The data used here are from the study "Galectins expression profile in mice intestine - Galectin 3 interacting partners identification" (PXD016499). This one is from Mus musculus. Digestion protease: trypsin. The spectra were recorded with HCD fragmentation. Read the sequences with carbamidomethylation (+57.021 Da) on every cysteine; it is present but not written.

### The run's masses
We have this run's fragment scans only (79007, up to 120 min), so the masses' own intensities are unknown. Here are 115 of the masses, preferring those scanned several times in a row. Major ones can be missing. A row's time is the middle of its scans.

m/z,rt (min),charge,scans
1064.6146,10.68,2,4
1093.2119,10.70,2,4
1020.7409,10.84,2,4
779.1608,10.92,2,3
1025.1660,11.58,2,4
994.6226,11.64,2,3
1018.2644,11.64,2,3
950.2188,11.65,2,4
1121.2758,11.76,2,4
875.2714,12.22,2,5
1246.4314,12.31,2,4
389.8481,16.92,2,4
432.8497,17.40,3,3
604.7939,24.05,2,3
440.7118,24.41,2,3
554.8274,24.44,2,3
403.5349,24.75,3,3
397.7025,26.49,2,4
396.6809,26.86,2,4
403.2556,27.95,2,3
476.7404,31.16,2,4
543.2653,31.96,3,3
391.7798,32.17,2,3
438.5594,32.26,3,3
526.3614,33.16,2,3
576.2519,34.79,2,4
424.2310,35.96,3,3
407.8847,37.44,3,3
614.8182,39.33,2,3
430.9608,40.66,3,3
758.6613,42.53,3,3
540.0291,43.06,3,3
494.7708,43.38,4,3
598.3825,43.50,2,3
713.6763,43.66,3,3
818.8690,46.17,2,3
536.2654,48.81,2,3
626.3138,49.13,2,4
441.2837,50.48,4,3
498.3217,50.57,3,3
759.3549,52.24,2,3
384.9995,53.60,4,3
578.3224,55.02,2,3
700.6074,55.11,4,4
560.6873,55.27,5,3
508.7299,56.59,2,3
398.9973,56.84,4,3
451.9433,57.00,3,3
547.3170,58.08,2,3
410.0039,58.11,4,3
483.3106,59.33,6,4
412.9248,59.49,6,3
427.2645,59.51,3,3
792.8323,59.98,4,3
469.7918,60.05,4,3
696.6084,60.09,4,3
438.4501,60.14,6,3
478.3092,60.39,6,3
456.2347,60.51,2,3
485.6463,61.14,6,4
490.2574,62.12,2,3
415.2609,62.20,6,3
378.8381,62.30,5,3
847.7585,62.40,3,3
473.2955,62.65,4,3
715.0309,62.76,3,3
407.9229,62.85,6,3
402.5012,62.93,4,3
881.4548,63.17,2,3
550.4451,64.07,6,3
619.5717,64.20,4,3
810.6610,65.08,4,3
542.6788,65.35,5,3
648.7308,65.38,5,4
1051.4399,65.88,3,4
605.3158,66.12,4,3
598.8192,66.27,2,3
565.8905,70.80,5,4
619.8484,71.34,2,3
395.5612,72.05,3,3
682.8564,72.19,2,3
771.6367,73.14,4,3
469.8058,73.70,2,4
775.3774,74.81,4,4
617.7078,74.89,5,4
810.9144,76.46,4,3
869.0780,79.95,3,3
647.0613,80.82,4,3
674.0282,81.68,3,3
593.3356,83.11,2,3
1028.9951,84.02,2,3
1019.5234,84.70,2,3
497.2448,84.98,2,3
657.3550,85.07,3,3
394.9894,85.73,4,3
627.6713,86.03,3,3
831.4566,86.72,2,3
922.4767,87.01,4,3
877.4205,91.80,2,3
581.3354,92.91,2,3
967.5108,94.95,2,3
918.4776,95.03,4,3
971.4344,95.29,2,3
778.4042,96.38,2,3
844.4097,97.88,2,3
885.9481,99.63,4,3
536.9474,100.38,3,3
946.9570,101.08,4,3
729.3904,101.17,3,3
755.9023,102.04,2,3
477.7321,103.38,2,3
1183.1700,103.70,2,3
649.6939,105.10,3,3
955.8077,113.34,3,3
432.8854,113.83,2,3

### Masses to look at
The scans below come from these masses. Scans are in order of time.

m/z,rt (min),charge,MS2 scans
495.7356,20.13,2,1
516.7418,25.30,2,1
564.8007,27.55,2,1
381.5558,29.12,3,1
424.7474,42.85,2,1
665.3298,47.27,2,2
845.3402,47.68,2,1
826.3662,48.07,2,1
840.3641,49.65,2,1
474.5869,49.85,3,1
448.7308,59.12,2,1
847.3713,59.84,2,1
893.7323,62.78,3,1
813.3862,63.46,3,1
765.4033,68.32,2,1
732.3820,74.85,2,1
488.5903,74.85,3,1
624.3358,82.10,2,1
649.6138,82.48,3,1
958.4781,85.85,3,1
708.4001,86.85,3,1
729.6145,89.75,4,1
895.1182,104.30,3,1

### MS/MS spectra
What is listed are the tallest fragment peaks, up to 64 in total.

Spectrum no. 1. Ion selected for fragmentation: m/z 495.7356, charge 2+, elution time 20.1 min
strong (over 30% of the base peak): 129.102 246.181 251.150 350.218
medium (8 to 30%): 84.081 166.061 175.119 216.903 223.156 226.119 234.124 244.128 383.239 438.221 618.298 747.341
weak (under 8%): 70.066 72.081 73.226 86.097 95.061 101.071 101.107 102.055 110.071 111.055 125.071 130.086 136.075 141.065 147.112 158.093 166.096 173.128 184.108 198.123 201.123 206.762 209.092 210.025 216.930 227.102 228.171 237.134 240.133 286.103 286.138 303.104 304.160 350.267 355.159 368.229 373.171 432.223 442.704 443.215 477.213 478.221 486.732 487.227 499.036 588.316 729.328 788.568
Best hit: DKEWQER
Match probability: 0.99
Not ruled out: n/a
Ions assigned: y4 (618.298), y5 (747.341), y1 (175.119), b2-H2O (226.119), y6++ (438.221), Imm-K-NH3 (84.081), b2 (244.128), y3 (432.223), parent-H2O++ (486.732), b3 (373.171), b3-H2O (355.159), y2 (304.160), b2-NH3 (227.102), y5-H2O (729.328), Imm-E (102.055), Imm-Q (101.071), Imm-K (101.107), y1-NH3 (158.093)

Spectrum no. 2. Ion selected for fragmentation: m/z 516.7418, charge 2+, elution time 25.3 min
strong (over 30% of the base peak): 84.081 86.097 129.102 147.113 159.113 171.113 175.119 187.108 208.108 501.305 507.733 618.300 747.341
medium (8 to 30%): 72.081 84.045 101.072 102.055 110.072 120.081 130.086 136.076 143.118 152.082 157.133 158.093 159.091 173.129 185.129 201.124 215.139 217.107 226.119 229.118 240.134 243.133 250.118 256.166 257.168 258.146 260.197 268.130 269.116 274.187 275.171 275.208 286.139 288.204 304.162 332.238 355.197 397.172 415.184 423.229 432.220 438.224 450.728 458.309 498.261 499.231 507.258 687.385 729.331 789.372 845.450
Relative to scan 1, the neutral mass is about 42.01 Da heavier. Recurring here: scan 1's y1, y2, y3, y4, y5 and y6++. Moved by the same mass: scan 1's b2 to 286.139, b3 to 415.184.
Best hit: [+42.0106]-DKEWQER
Match probability: 0.85
Not ruled out: another sequence or form (confidence 0.15)
Ions assigned: y5 (747.341), y4 (618.300), y1 (175.119), Imm-K-NH3 (84.081), parent-H2O++ (507.733), y3 (432.220), b3 (415.184), b2-H2O (268.130), y6++ (438.224), b2 (286.139), Imm-Q (101.072), a2 (258.146), Imm-E-H2O (84.045), Imm-W (159.091), Imm-E (102.055), b5 (729.331), b2-NH3 (269.116), b3-H2O (397.172), y2 (304.162), y1-NH3 (158.093)

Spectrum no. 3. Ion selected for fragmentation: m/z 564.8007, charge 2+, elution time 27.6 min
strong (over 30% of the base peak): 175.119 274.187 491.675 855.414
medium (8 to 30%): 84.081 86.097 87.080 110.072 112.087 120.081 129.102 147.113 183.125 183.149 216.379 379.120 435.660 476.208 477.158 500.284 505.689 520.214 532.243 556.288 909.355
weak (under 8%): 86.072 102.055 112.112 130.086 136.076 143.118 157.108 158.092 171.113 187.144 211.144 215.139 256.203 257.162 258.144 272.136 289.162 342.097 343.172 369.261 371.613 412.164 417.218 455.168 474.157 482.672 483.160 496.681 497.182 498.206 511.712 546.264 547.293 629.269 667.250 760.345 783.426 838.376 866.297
Best hit: RLVPNCDVR
Match probability: 0.90
Not ruled out: n/a
Ions assigned: y2 (274.187), b7 (855.414), y1 (175.119), Imm-L/I (86.097), Imm-R-NH3 (112.087), parent-NH3++ (556.288), y1-NH3 (158.092), y6 (760.345), b3 (369.261), y1-H2O (157.108), y2-NH3 (257.162)

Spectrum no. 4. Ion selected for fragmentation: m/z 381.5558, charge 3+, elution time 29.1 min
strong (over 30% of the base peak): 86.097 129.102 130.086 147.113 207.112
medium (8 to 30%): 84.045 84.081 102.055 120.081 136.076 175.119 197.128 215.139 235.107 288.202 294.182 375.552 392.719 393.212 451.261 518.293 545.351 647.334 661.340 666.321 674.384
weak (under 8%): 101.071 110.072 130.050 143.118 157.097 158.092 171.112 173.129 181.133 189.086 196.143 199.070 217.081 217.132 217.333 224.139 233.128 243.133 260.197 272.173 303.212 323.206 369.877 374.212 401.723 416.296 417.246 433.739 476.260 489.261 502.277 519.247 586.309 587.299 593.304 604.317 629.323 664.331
Best hit: QLVQEELRK
Match probability: 0.99
Not ruled out: n/a
Ions assigned: y1 (147.113), Imm-L/I (86.097), y1-H2O (129.102), y1-NH3 (130.086), Imm-K-NH3 (84.081), y6-NH3++ (393.212), Imm-E-H2O (84.045), Imm-E (102.055), parent-H2O+++ (375.552), y6-H2O++ (392.719), y7++ (451.261), y5 (674.384), a1 (101.071), y3 (416.296), y6++ (401.723), b2-H2O (224.139), b3-H2O (323.206), y2 (303.212)

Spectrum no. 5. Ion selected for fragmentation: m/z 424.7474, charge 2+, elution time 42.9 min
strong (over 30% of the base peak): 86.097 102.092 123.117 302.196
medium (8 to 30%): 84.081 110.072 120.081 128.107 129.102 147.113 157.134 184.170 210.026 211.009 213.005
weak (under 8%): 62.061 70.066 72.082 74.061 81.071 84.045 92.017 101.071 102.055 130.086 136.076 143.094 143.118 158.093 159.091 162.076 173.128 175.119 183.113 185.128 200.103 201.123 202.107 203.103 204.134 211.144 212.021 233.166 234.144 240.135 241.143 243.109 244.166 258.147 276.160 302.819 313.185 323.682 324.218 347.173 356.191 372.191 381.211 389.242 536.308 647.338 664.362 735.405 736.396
Best hit: LAQFIEK
Match probability: 0.99
Not ruled out: n/a
Ions assigned: Imm-L/I (86.097), a2 (157.134), y1-H2O (129.102), Imm-K-NH3 (84.081), y1 (147.113), Imm-F (120.081), b2 (185.128), Imm-Q (101.071), y1-NH3 (130.086), Imm-E-H2O (84.045), y2-H2O (258.147), int. AQF (347.173), y6 (735.405), y3 (389.242), y2 (276.160), y4 (536.308), y5-NH3 (647.338), y5 (664.362), Imm-E (102.055), y5-H2O++ (323.682), b3 (313.185)

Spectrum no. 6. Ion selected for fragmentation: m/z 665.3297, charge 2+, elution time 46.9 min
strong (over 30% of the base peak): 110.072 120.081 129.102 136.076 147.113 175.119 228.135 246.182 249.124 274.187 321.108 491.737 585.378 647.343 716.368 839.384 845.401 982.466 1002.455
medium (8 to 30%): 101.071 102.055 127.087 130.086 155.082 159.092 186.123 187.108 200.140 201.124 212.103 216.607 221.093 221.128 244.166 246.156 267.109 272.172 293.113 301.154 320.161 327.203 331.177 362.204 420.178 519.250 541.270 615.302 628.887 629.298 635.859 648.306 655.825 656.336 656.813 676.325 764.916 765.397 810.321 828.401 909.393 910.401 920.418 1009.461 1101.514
Best hit: TFVHEWAHFR
Match probability: 0.85
Not ruled out: another sequence or form (confidence 0.15)
Ions assigned: Imm-H (110.072), y1 (175.119), Imm-F (120.081), y6 (845.401), y5 (716.368), b2 (249.124), y7++ (491.737), y7 (982.466), a2 (221.128), Imm-W (159.092), y8++ (541.270), Imm-E (102.055), parent-NH3++ (656.813)
Likely co-fragmented peptide: INVYYNEATGGK, charge 2, m/z 664.83; its peaks: y1 (147.113), b2 (228.135), b3 (327.203), y4 (362.204), y7 (676.325), y9 (1002.455)

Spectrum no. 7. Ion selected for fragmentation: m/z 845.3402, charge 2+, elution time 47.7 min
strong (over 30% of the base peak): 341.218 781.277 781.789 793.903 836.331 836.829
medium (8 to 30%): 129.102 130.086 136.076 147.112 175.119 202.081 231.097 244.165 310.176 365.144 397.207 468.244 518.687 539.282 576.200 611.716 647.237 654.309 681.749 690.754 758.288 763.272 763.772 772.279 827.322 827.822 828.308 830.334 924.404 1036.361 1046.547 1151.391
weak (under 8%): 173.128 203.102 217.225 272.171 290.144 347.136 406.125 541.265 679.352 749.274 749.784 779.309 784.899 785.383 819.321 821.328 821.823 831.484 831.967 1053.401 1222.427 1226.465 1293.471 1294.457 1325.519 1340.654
Best hit: NSYVAGQYDDAASYK with a calcium ion in place of two protons (+37.947 Da); the site is not settled
Match probability: 0.90
Not ruled out: n/a
Ions assigned: parent-NH3++ (836.829), parent-H2O++ (836.331), Imm-Y (136.076), y5 (539.282), y1 (147.112), y2 (310.176), b3 (365.144), y3 (397.207), y6 (654.309), y1-H2O (129.102), b10 (1151.391), y4 (468.244), y1-NH3 (130.086), b9 (1036.361), b2 (202.081), b3-H2O (347.136), y11 (1226.465), b12 (1293.471), y12 (1325.519), y14-H2O++ (779.309), b11 (1222.427)

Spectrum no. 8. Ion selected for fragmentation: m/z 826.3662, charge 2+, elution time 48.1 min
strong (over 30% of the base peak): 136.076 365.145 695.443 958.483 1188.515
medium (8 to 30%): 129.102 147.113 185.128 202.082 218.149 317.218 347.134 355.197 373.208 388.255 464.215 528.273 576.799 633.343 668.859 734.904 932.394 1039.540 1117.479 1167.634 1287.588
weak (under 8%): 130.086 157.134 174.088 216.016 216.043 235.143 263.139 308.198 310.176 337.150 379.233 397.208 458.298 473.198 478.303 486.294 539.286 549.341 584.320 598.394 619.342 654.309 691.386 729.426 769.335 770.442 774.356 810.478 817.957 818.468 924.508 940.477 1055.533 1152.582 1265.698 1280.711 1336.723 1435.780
Compared with scan 7, this peptide measures about 37.95 Da lighter. The peaks in common include that scan's b2, b3, y1, y2, y3, y5 and y6. Moved by the same mass: that scan's y11 to 1188.515, y12 to 1287.588.
Best hit: NSYVAGQYDDAASYK
Match probability: 0.99
Not ruled out: n/a
Ions assigned: b3 (365.145), Imm-Y (136.076), y11 (1188.515), y10 (1117.479), y1-H2O (129.102), y12 (1287.588), b2 (202.082), y8 (932.394), b3-H2O (347.134), y1 (147.113), b4 (464.215), y6 (654.309), y5 (539.286), y7 (769.335), a2 (174.088), y3 (397.208), y2 (310.176), y1-NH3 (130.086), a3 (337.150)
Likely co-fragmented peptide: IASTLKDNDPPIAVAK, charge 2, m/z 826.97; its peaks: b2 (185.128), y2 (218.149), y3 (317.218), b4 (373.208), y4 (388.255), b5 (486.294), y6 (598.394), y7 (695.443), y9 (924.508), b9 (958.483), y10 (1039.540), b10 (1055.533), b11 (1152.582), y11 (1167.634), b14 (1435.780)

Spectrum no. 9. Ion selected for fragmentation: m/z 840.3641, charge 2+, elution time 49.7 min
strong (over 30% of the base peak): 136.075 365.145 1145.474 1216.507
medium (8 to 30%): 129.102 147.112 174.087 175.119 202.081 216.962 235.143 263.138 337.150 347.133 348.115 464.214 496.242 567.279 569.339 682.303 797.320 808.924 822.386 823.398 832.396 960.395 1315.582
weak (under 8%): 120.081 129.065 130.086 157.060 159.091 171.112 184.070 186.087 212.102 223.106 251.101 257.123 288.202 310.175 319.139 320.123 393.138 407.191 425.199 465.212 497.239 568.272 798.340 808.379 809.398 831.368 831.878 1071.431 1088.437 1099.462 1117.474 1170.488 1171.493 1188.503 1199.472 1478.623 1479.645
Relative to scan 8, this peptide measures about 28.00 Da heavier. The peaks in common include that scan's b2, b3, b4, y1 and y2. Shifted by that mass: scan 8's y3 to 425.199, y5 to 567.279, y6 to 682.303, y7 to 797.320, y8 to 960.395.
Best hit: NSYVAGQYDDAAS[+27.9949]YK
Match probability: 0.90
Not ruled out: n/a
Ions assigned: b3 (365.145), Imm-Y (136.075), y11 (1216.507), y10 (1145.474), b3-H2O (347.133), b2 (202.081), y8 (960.395), y12 (1315.582), y5 (567.279), y1-H2O (129.102), int. YV-CO (235.143), b4 (464.214), y6 (682.303), y7 (797.320), a2 (174.087), y4 (496.242), a3 (337.150), b3-NH3 (348.115), y1 (147.112), int. YV (263.138), parent-H2O++ (831.368), int. SY (251.101), y3 (425.199), y9 (1088.437), y3-H2O (407.191), y1-NH3 (130.086), int. SY-CO (223.106), int. VA (171.112), int. GQ (186.087), y11-NH3 (1199.472), y2 (310.175), y13 (1478.623), y9-NH3 (1071.431), b2-H2O (184.070), int. AGQ (257.123), int. AG (129.065)

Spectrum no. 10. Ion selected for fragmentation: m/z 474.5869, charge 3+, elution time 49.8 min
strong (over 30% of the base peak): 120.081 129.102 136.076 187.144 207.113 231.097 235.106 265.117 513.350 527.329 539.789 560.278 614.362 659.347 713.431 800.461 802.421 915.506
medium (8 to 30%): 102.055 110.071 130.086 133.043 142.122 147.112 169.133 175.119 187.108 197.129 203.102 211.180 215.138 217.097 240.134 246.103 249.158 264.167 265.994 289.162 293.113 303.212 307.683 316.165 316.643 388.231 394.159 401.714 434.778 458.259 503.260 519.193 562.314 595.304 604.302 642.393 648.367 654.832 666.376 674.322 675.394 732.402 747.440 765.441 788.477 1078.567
Best hit: ITEYLCEPLRK
Match probability: 0.99
Not ruled out: n/a
Ions assigned: y6 (802.421), y4 (513.350), Imm-Y (136.076), y7 (915.506), y8++ (539.789), a2 (187.144), y1-H2O (129.102), y5 (642.393), y8 (1078.567), int. TEY (394.159), y10++ (654.832), b2 (215.138), y1 (147.112), y7++ (458.259), b2-H2O (197.129), y9-H2O++ (595.304), y1-NH3 (130.086), Imm-C(cam) (133.043), y9++ (604.302), y6++ (401.714), y2 (303.212), Imm-E (102.055)
Likely co-fragmented peptide: EKPPITVVGDVGGR, charge 3, m/z 475.27; its peaks: y1 (175.119), y3 (289.162), y4 (388.231), y6 (560.278), y7 (659.347), b6 (666.376)

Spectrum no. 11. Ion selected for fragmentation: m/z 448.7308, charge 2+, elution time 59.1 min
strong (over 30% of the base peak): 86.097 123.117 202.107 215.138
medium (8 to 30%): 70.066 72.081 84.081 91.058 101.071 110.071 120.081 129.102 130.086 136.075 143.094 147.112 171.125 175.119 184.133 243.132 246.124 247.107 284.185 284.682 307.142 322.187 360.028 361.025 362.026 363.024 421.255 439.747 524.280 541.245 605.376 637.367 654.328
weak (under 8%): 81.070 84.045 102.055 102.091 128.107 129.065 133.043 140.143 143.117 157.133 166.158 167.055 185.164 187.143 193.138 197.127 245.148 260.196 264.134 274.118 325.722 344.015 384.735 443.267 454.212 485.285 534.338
Best hit: LELSFCK
Match probability: 0.98
Not ruled out: n/a
Ions assigned: Imm-L/I (86.097), a2 (215.138), y1 (147.112), Imm-F (120.081), y1-H2O (129.102), y1-NH3 (130.086), y2 (307.142), Imm-K-NH3 (84.081), b2 (243.132), y5 (654.328), y4 (541.245), y3 (454.212), Imm-E-H2O (84.045), Imm-E (102.055), Imm-C(cam) (133.043)

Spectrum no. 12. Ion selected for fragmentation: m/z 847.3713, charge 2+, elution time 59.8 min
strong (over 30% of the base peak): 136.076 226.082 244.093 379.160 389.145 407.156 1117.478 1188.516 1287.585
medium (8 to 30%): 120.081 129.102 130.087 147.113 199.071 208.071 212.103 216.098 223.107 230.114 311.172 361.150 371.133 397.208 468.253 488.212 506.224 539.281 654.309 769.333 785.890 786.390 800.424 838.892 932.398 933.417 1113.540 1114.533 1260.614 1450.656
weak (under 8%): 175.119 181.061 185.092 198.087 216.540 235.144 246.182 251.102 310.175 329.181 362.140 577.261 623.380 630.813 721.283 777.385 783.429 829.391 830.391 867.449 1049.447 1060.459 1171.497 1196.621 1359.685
Compared with scan 8, the neutral mass is about 42.01 Da heavier. The peaks in common include that scan's y3, y5, y6, y7, y8, y10, y11 and y12. Moved by the same mass: that scan's b2 to 244.093, b3 to 407.156, b4 to 506.224.
Best hit: [+42.0106]-NSYVAGQYDDAASYK
Match probability: 0.85
Not ruled out: another sequence or form (confidence 0.15)
Ions assigned: y11 (1188.516), b3 (407.156), b2-H2O (226.082), b2 (244.093), y10 (1117.478), a3 (379.160), b3-H2O (389.145), y12 (1287.585), Imm-Y (136.076), y8 (932.398), y5 (539.281), y3 (397.208), y6 (654.309), y1 (147.113), b4 (506.224), y7 (769.333), int. AAS-H2O (212.103), y1-H2O (129.102), int. AAS (230.114), int. SY-CO (223.107), a2 (216.098), b4-H2O (488.212), y13 (1450.656), y1-NH3 (130.087), y9 (1060.459), y2 (310.175), int. SY (251.102), y11-NH3 (1171.497), b5 (577.261)

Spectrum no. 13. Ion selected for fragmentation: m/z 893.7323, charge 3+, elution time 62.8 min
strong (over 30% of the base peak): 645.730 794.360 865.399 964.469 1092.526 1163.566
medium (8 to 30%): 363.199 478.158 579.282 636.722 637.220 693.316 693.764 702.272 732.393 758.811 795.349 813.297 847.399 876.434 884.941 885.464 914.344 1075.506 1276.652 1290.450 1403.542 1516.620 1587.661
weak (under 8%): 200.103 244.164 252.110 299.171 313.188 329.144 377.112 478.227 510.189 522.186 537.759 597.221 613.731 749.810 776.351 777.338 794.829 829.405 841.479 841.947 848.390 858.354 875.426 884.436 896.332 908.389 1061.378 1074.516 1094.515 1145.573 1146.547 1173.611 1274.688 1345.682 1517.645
Best hit: NHEESSETM[+15.9949]NDLLAQVATNTDTSR
Match probability: 0.99
Not ruled out: n/a
Ions assigned: y8 (865.399), y9 (964.469), b11++ (645.730), y11 (1163.566), y7 (794.360), y10 (1092.526), b11 (1290.450), b12++ (702.272), y12 (1276.652), y6 (693.316), b12 (1403.542), b7 (813.297), b11-NH3++ (637.220), y3 (363.199), b13++ (758.811), y8-H2O (847.399), b8 (914.344), b11-H2O++ (636.722), b14 (1587.661), int. TM[+15.9949]ND (478.158), y10-NH3 (1075.506), b12-NH3++ (693.764), y5 (579.282), b13 (1516.620), y11-NH3 (1146.547), int. AQ (200.103), y8-NH3 (848.390), b2 (252.110), b13-H2O++ (749.810), b9 (1061.378), b4 (510.189), y10-H2O (1074.516), int. M[+15.9949]ND (377.112), y11-H2O (1145.573), b15++ (858.354), int. LAQ (313.188), b9-H2O++ (522.186), b5 (597.221), y4 (478.227), y7-H2O (776.351), y10-H2O++ (537.759), y7-NH3 (777.338), b8-H2O (896.332), int. AQV (299.171)

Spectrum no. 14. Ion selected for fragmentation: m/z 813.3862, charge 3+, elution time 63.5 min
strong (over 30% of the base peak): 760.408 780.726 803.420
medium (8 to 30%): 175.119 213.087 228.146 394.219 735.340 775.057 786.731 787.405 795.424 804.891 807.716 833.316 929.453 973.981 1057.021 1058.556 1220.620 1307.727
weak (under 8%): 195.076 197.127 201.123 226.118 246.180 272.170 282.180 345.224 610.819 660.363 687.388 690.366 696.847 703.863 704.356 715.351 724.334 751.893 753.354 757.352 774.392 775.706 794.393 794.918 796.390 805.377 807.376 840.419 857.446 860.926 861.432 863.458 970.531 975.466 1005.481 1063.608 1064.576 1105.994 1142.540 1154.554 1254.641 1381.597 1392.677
Best hit: RAPS[+79.9663]PEDPERDEEVLNHVLR
Match probability: 0.85
Not ruled out: another sequence or form (confidence 0.15)
Ions assigned: parent-H3PO4+++ (780.726), y13++ (803.420), y16++ (973.981), b4-H3PO4 (394.219), b7 (833.316), b7-H3PO4 (735.340), int. DP (213.087), y18-H3PO4++ (1057.021), b2 (228.146), parent-NH3+++ (807.716), y1 (175.119), y14++ iso1 (861.432), y13-NH3++ (794.918), parent-H2O+++ (807.376), y18++ (1105.994), y11++ (690.366), y14++ (860.926)

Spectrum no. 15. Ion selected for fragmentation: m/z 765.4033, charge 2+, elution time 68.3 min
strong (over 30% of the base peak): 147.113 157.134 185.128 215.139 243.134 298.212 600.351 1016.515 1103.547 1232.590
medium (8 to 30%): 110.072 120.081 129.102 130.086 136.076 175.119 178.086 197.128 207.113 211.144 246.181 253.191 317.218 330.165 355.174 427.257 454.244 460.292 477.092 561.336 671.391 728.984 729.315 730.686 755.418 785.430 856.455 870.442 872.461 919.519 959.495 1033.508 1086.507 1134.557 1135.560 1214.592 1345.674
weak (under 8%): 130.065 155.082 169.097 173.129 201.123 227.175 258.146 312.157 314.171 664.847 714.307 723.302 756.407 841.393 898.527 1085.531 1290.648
Best hit: AILESGSSNAPWAVK
Match probability: 0.99
Not ruled out: n/a
Ions assigned: b2 (185.128), y11 (1103.547), a2 (157.134), y5 (600.351), int. LE (243.134), y10 (1016.515), y12 (1232.590), b3 (298.212), int. LE-CO (215.139), y1 (147.113), y1-H2O (129.102), y7 (785.430), y9 (959.495), y8 (872.461), y13 (1345.674), y6 (671.391), int. LES (330.165), y3 (317.218), y1-NH3 (130.086), y2 (246.181), int. APW (355.174), int. PWAV (454.244), b4 (427.257), int. IL (227.175), y11-H2O (1085.531), int. AP (169.097), int. LES-H2O (312.157)

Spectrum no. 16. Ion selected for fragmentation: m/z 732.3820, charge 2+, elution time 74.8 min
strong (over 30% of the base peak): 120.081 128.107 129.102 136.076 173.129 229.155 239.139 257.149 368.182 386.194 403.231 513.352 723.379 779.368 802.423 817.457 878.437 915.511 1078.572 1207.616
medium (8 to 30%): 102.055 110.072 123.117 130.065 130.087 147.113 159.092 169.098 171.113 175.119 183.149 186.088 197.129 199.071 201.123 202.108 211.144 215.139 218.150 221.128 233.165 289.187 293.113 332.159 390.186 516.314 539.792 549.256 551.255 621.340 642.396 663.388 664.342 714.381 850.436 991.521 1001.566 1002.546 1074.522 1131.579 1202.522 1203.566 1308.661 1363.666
Compared with scan 10, this peptide measures about 42.01 Da heavier. Shared peaks include scan 10's y1, y4, y5, y6, y7, y8 and y8++. Moved by the same mass: that scan's b2 to 257.149.
Best hit: [+42.0106]-ITEYLCEPLRK
Match probability: 0.90
Not ruled out: n/a
Ions assigned: a1 (128.107), y6 (802.423), y9 (1207.616), b2-H2O (239.139), y7 (915.511), Imm-Y (136.076), y8 (1078.572), b3-H2O (368.182), b3 (386.194), y1-H2O (129.102), y4 (513.352), b2 (257.149), parent-H2O++ (723.379), a2 (229.155), y10 (1308.661), y1 (147.113), b4 (549.256), y5 (642.396), Imm-E (102.055), int. PL (211.144), y1-NH3 (130.087), int. EY (293.113), y8++ (539.792), int. PL-CO (183.149)

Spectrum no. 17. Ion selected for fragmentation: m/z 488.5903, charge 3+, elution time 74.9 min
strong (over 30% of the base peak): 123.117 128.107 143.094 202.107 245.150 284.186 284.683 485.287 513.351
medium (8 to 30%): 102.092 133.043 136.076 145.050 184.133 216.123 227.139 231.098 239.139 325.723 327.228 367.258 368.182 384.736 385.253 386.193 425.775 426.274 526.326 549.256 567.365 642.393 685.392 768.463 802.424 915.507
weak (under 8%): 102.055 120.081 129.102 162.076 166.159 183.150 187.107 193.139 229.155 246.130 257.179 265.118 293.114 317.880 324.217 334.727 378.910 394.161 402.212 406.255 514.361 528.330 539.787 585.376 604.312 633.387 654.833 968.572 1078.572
Same neutral mass as scan 16, in a different charge state and at about the same time. Recurring here: that scan's b3, b4, y4, y5, y6, y7, y8 and y8++.
Best hit: [+42.0106]-ITEYLCEPLRK
Match probability: 0.85
Not ruled out: another sequence or form (confidence 0.15)
Ions assigned: a1 (128.107), y4 (513.351), y6 (802.424), Imm-Y (136.076), y5 (642.393), b3 (386.193), Imm-C(cam) (133.043), b4 (549.256), b3-H2O (368.182), y7 (915.507), b2-H2O (239.139), a2 (229.155), y1-H2O (129.102), int. TEY (394.161), y8 (1078.572), Imm-E (102.055), y4++ (257.179), y8++ (539.787), y10++ (654.833), y9++ (604.312)

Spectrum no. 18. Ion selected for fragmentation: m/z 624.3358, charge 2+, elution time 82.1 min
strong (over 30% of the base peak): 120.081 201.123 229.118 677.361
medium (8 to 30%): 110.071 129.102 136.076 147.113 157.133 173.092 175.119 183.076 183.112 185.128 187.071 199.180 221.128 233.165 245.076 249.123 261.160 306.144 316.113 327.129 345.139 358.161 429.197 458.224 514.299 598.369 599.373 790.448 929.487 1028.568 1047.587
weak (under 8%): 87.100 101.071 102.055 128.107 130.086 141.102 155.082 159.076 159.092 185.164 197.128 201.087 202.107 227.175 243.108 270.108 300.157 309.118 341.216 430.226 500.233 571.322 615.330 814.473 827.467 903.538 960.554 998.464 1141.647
Best hit: [+42.0106]-ASSGLLYPLER
Match probability: 0.85
Not ruled out: another sequence or form (confidence 0.15)
Ions assigned: y5 (677.361), y6 (790.448), y4 (514.299), y1 (175.119), Imm-Y (136.076), b4-H2O (327.129), b4 (345.139), b5 (458.224), a2 (173.092), y9 (1047.587), b2-H2O (183.076), y8 (960.554), Imm-E (102.055), b2 (201.087), y7 (903.538), b3-H2O (270.108), parent-H2O++ (615.330)

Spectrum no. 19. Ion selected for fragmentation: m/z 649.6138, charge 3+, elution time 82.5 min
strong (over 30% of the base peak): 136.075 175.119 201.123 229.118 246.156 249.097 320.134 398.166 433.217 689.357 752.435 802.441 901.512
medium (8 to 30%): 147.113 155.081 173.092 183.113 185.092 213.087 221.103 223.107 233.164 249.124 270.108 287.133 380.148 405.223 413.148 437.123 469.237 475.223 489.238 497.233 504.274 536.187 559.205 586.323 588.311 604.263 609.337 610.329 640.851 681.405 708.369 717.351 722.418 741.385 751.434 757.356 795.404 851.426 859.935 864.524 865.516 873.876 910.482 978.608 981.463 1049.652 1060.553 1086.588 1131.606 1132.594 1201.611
Best hit: AEDGSVIDYELIDQDAR, carrying a calcium ion in place of two protons (+37.947 Da) at an undetermined site
Match probability: 0.40
Not ruled out: another sequence or form (confidence 0.60)
Ions assigned: y1 (175.119), y2 (246.156), Imm-Y (136.075), y5 (604.263), a2 (173.092), y15++ (873.876), y4 (489.238), y6 (717.351)

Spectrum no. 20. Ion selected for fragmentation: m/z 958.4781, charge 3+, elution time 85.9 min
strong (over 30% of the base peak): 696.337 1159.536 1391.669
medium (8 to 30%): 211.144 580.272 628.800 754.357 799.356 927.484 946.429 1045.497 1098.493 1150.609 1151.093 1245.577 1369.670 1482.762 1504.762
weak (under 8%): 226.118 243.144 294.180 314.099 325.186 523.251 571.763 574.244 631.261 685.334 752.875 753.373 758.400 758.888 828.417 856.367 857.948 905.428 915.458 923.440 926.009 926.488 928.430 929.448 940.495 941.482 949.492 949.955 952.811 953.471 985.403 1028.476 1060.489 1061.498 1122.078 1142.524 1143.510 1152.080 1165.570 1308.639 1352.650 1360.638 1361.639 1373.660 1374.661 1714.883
Best hit: DSENKGPAFVNPLIPENKEEEELFK
Match probability: 0.99
Not ruled out: n/a
Ions assigned: y11 (1391.669), b11 (1159.536), y11++ (696.337), b11++ (580.272), b12++ (628.800), y12 (1504.762), b13 (1369.670), b9 (946.429), b14 (1482.762), y20++ (1150.609), b10 (1045.497), int. PL (211.144), b8 (799.356), y14 (1714.883), y14++ (857.948), b11-NH3 (1142.524), y9 (1165.570), y2 (294.180), parent-NH3+++ (952.811), y11-NH3 (1374.661), y19++ (1122.078), y12++ iso1 (753.373), y7 (923.440), b6 (631.261), b13++ (685.334), b3-H2O (314.099), y11-H2O (1373.660), int. GPA (226.118), y7-H2O (905.428), b13-NH3 (1352.650), b9-H2O (928.430), b10++ (523.251), y12++ (752.875), int. NPL (325.186), b5 (574.244), b11-NH3++ (571.763), b10-NH3 (1028.476), int. NK (243.144)

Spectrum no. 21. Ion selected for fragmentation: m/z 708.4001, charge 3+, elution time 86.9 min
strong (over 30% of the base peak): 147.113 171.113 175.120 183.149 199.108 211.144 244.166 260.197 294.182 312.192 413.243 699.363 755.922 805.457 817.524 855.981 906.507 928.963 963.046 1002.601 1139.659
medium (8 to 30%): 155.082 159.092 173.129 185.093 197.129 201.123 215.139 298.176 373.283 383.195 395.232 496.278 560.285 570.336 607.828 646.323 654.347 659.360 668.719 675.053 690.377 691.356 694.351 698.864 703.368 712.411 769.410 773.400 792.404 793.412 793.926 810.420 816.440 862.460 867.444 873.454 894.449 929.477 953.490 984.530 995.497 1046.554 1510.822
Best hit: TPLTTVSGNIHGQPLSFLIK
Match probability: 0.99
Not ruled out: n/a
Ions assigned: y17++ (906.507), y9 (1002.601), y7 (817.524), y16++ (855.981), a2 (171.113), y14++ (755.922), int. PL-CO (183.149), b2 (199.108), b3 (312.192), y1 (147.113), y10 (1139.659), int. PL (211.144), y2 (260.197), y15++ (805.457), b4 (413.243), y18++ (963.046), b3-H2O (294.182), y13++ (712.411), b4-H2O (395.232), y10++ (570.336), b16-H2O++ (793.412), int. TV (201.123), int. PLS (298.176), int. LT (215.139), int. LT-H2O (197.129), b5-H2O (496.278), int. TV-CO (173.129), y3 (373.283), b17-NH3++ (867.444), b10 (984.530)

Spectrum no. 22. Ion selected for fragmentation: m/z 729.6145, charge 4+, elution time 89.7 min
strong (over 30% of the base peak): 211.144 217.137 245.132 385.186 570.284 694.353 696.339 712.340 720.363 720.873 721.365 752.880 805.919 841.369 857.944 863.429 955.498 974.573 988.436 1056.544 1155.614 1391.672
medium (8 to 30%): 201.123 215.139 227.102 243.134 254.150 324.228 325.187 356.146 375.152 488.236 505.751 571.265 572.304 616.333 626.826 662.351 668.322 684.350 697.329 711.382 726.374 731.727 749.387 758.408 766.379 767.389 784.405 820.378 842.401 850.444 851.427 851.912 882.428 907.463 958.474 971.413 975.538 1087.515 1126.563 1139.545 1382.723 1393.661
Best hit: no reliable match

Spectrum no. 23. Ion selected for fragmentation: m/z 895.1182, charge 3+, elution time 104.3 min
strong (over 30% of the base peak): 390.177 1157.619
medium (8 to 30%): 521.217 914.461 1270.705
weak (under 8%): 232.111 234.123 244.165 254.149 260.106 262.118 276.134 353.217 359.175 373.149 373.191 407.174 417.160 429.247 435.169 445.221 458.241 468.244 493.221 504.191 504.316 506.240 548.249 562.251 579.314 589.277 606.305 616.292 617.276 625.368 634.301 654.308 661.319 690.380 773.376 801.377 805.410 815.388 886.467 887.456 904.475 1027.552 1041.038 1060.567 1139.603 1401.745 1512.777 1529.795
Best hit: IDM[+15.9949]NLTDLLGELQRDPW[+31.9898]PVPQGK
Match probability: 0.35
Not ruled out: another sequence or form (confidence 0.65)
Ions assigned: y10++ (606.305), y4 (429.247), y6 (625.368), y18++ (1041.038)

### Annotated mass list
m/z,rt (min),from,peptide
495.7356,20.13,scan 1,DKEWQER
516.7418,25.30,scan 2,[+42.0106]-DKEWQER
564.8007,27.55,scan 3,RLVPNCDVR
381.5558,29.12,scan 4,QLVQEELRK
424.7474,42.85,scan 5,LAQFIEK
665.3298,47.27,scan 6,TFVHEWAHFR
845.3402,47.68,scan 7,NSYVAGQYDDAASYK with a calcium ion in place of two protons (+37.947 Da) (unlocalised)
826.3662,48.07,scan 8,NSYVAGQYDDAASYK
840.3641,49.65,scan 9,NSYVAGQYDDAAS[+27.9949]YK
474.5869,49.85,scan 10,ITEYLCEPLRK
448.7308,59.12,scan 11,LELSFCK
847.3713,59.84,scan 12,[+42.0106]-NSYVAGQYDDAASYK
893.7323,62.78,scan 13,NHEESSETM[+15.9949]NDLLAQVATNTDTSR
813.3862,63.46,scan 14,RAPS[+79.9663]PEDPERDEEVLNHVLR
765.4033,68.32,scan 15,AILESGSSNAPWAVK
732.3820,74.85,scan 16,[+42.0106]-ITEYLCEPLRK
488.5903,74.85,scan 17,[+42.0106]-ITEYLCEPLRK
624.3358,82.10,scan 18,[+42.0106]-ASSGLLYPLER
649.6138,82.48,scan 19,"AEDGSVIDYELIDQDAR, carrying a calcium ion in place of two protons (+37.947 Da) at an undetermined site (only a guess)"
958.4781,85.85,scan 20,DSENKGPAFVNPLIPENKEEEELFK
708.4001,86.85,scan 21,TPLTTVSGNIHGQPLSFLIK
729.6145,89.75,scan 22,not assigned
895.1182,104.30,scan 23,IDM[+15.9949]NLTDLLGELQRDPW[+31.9898]PVPQGK (only a guess)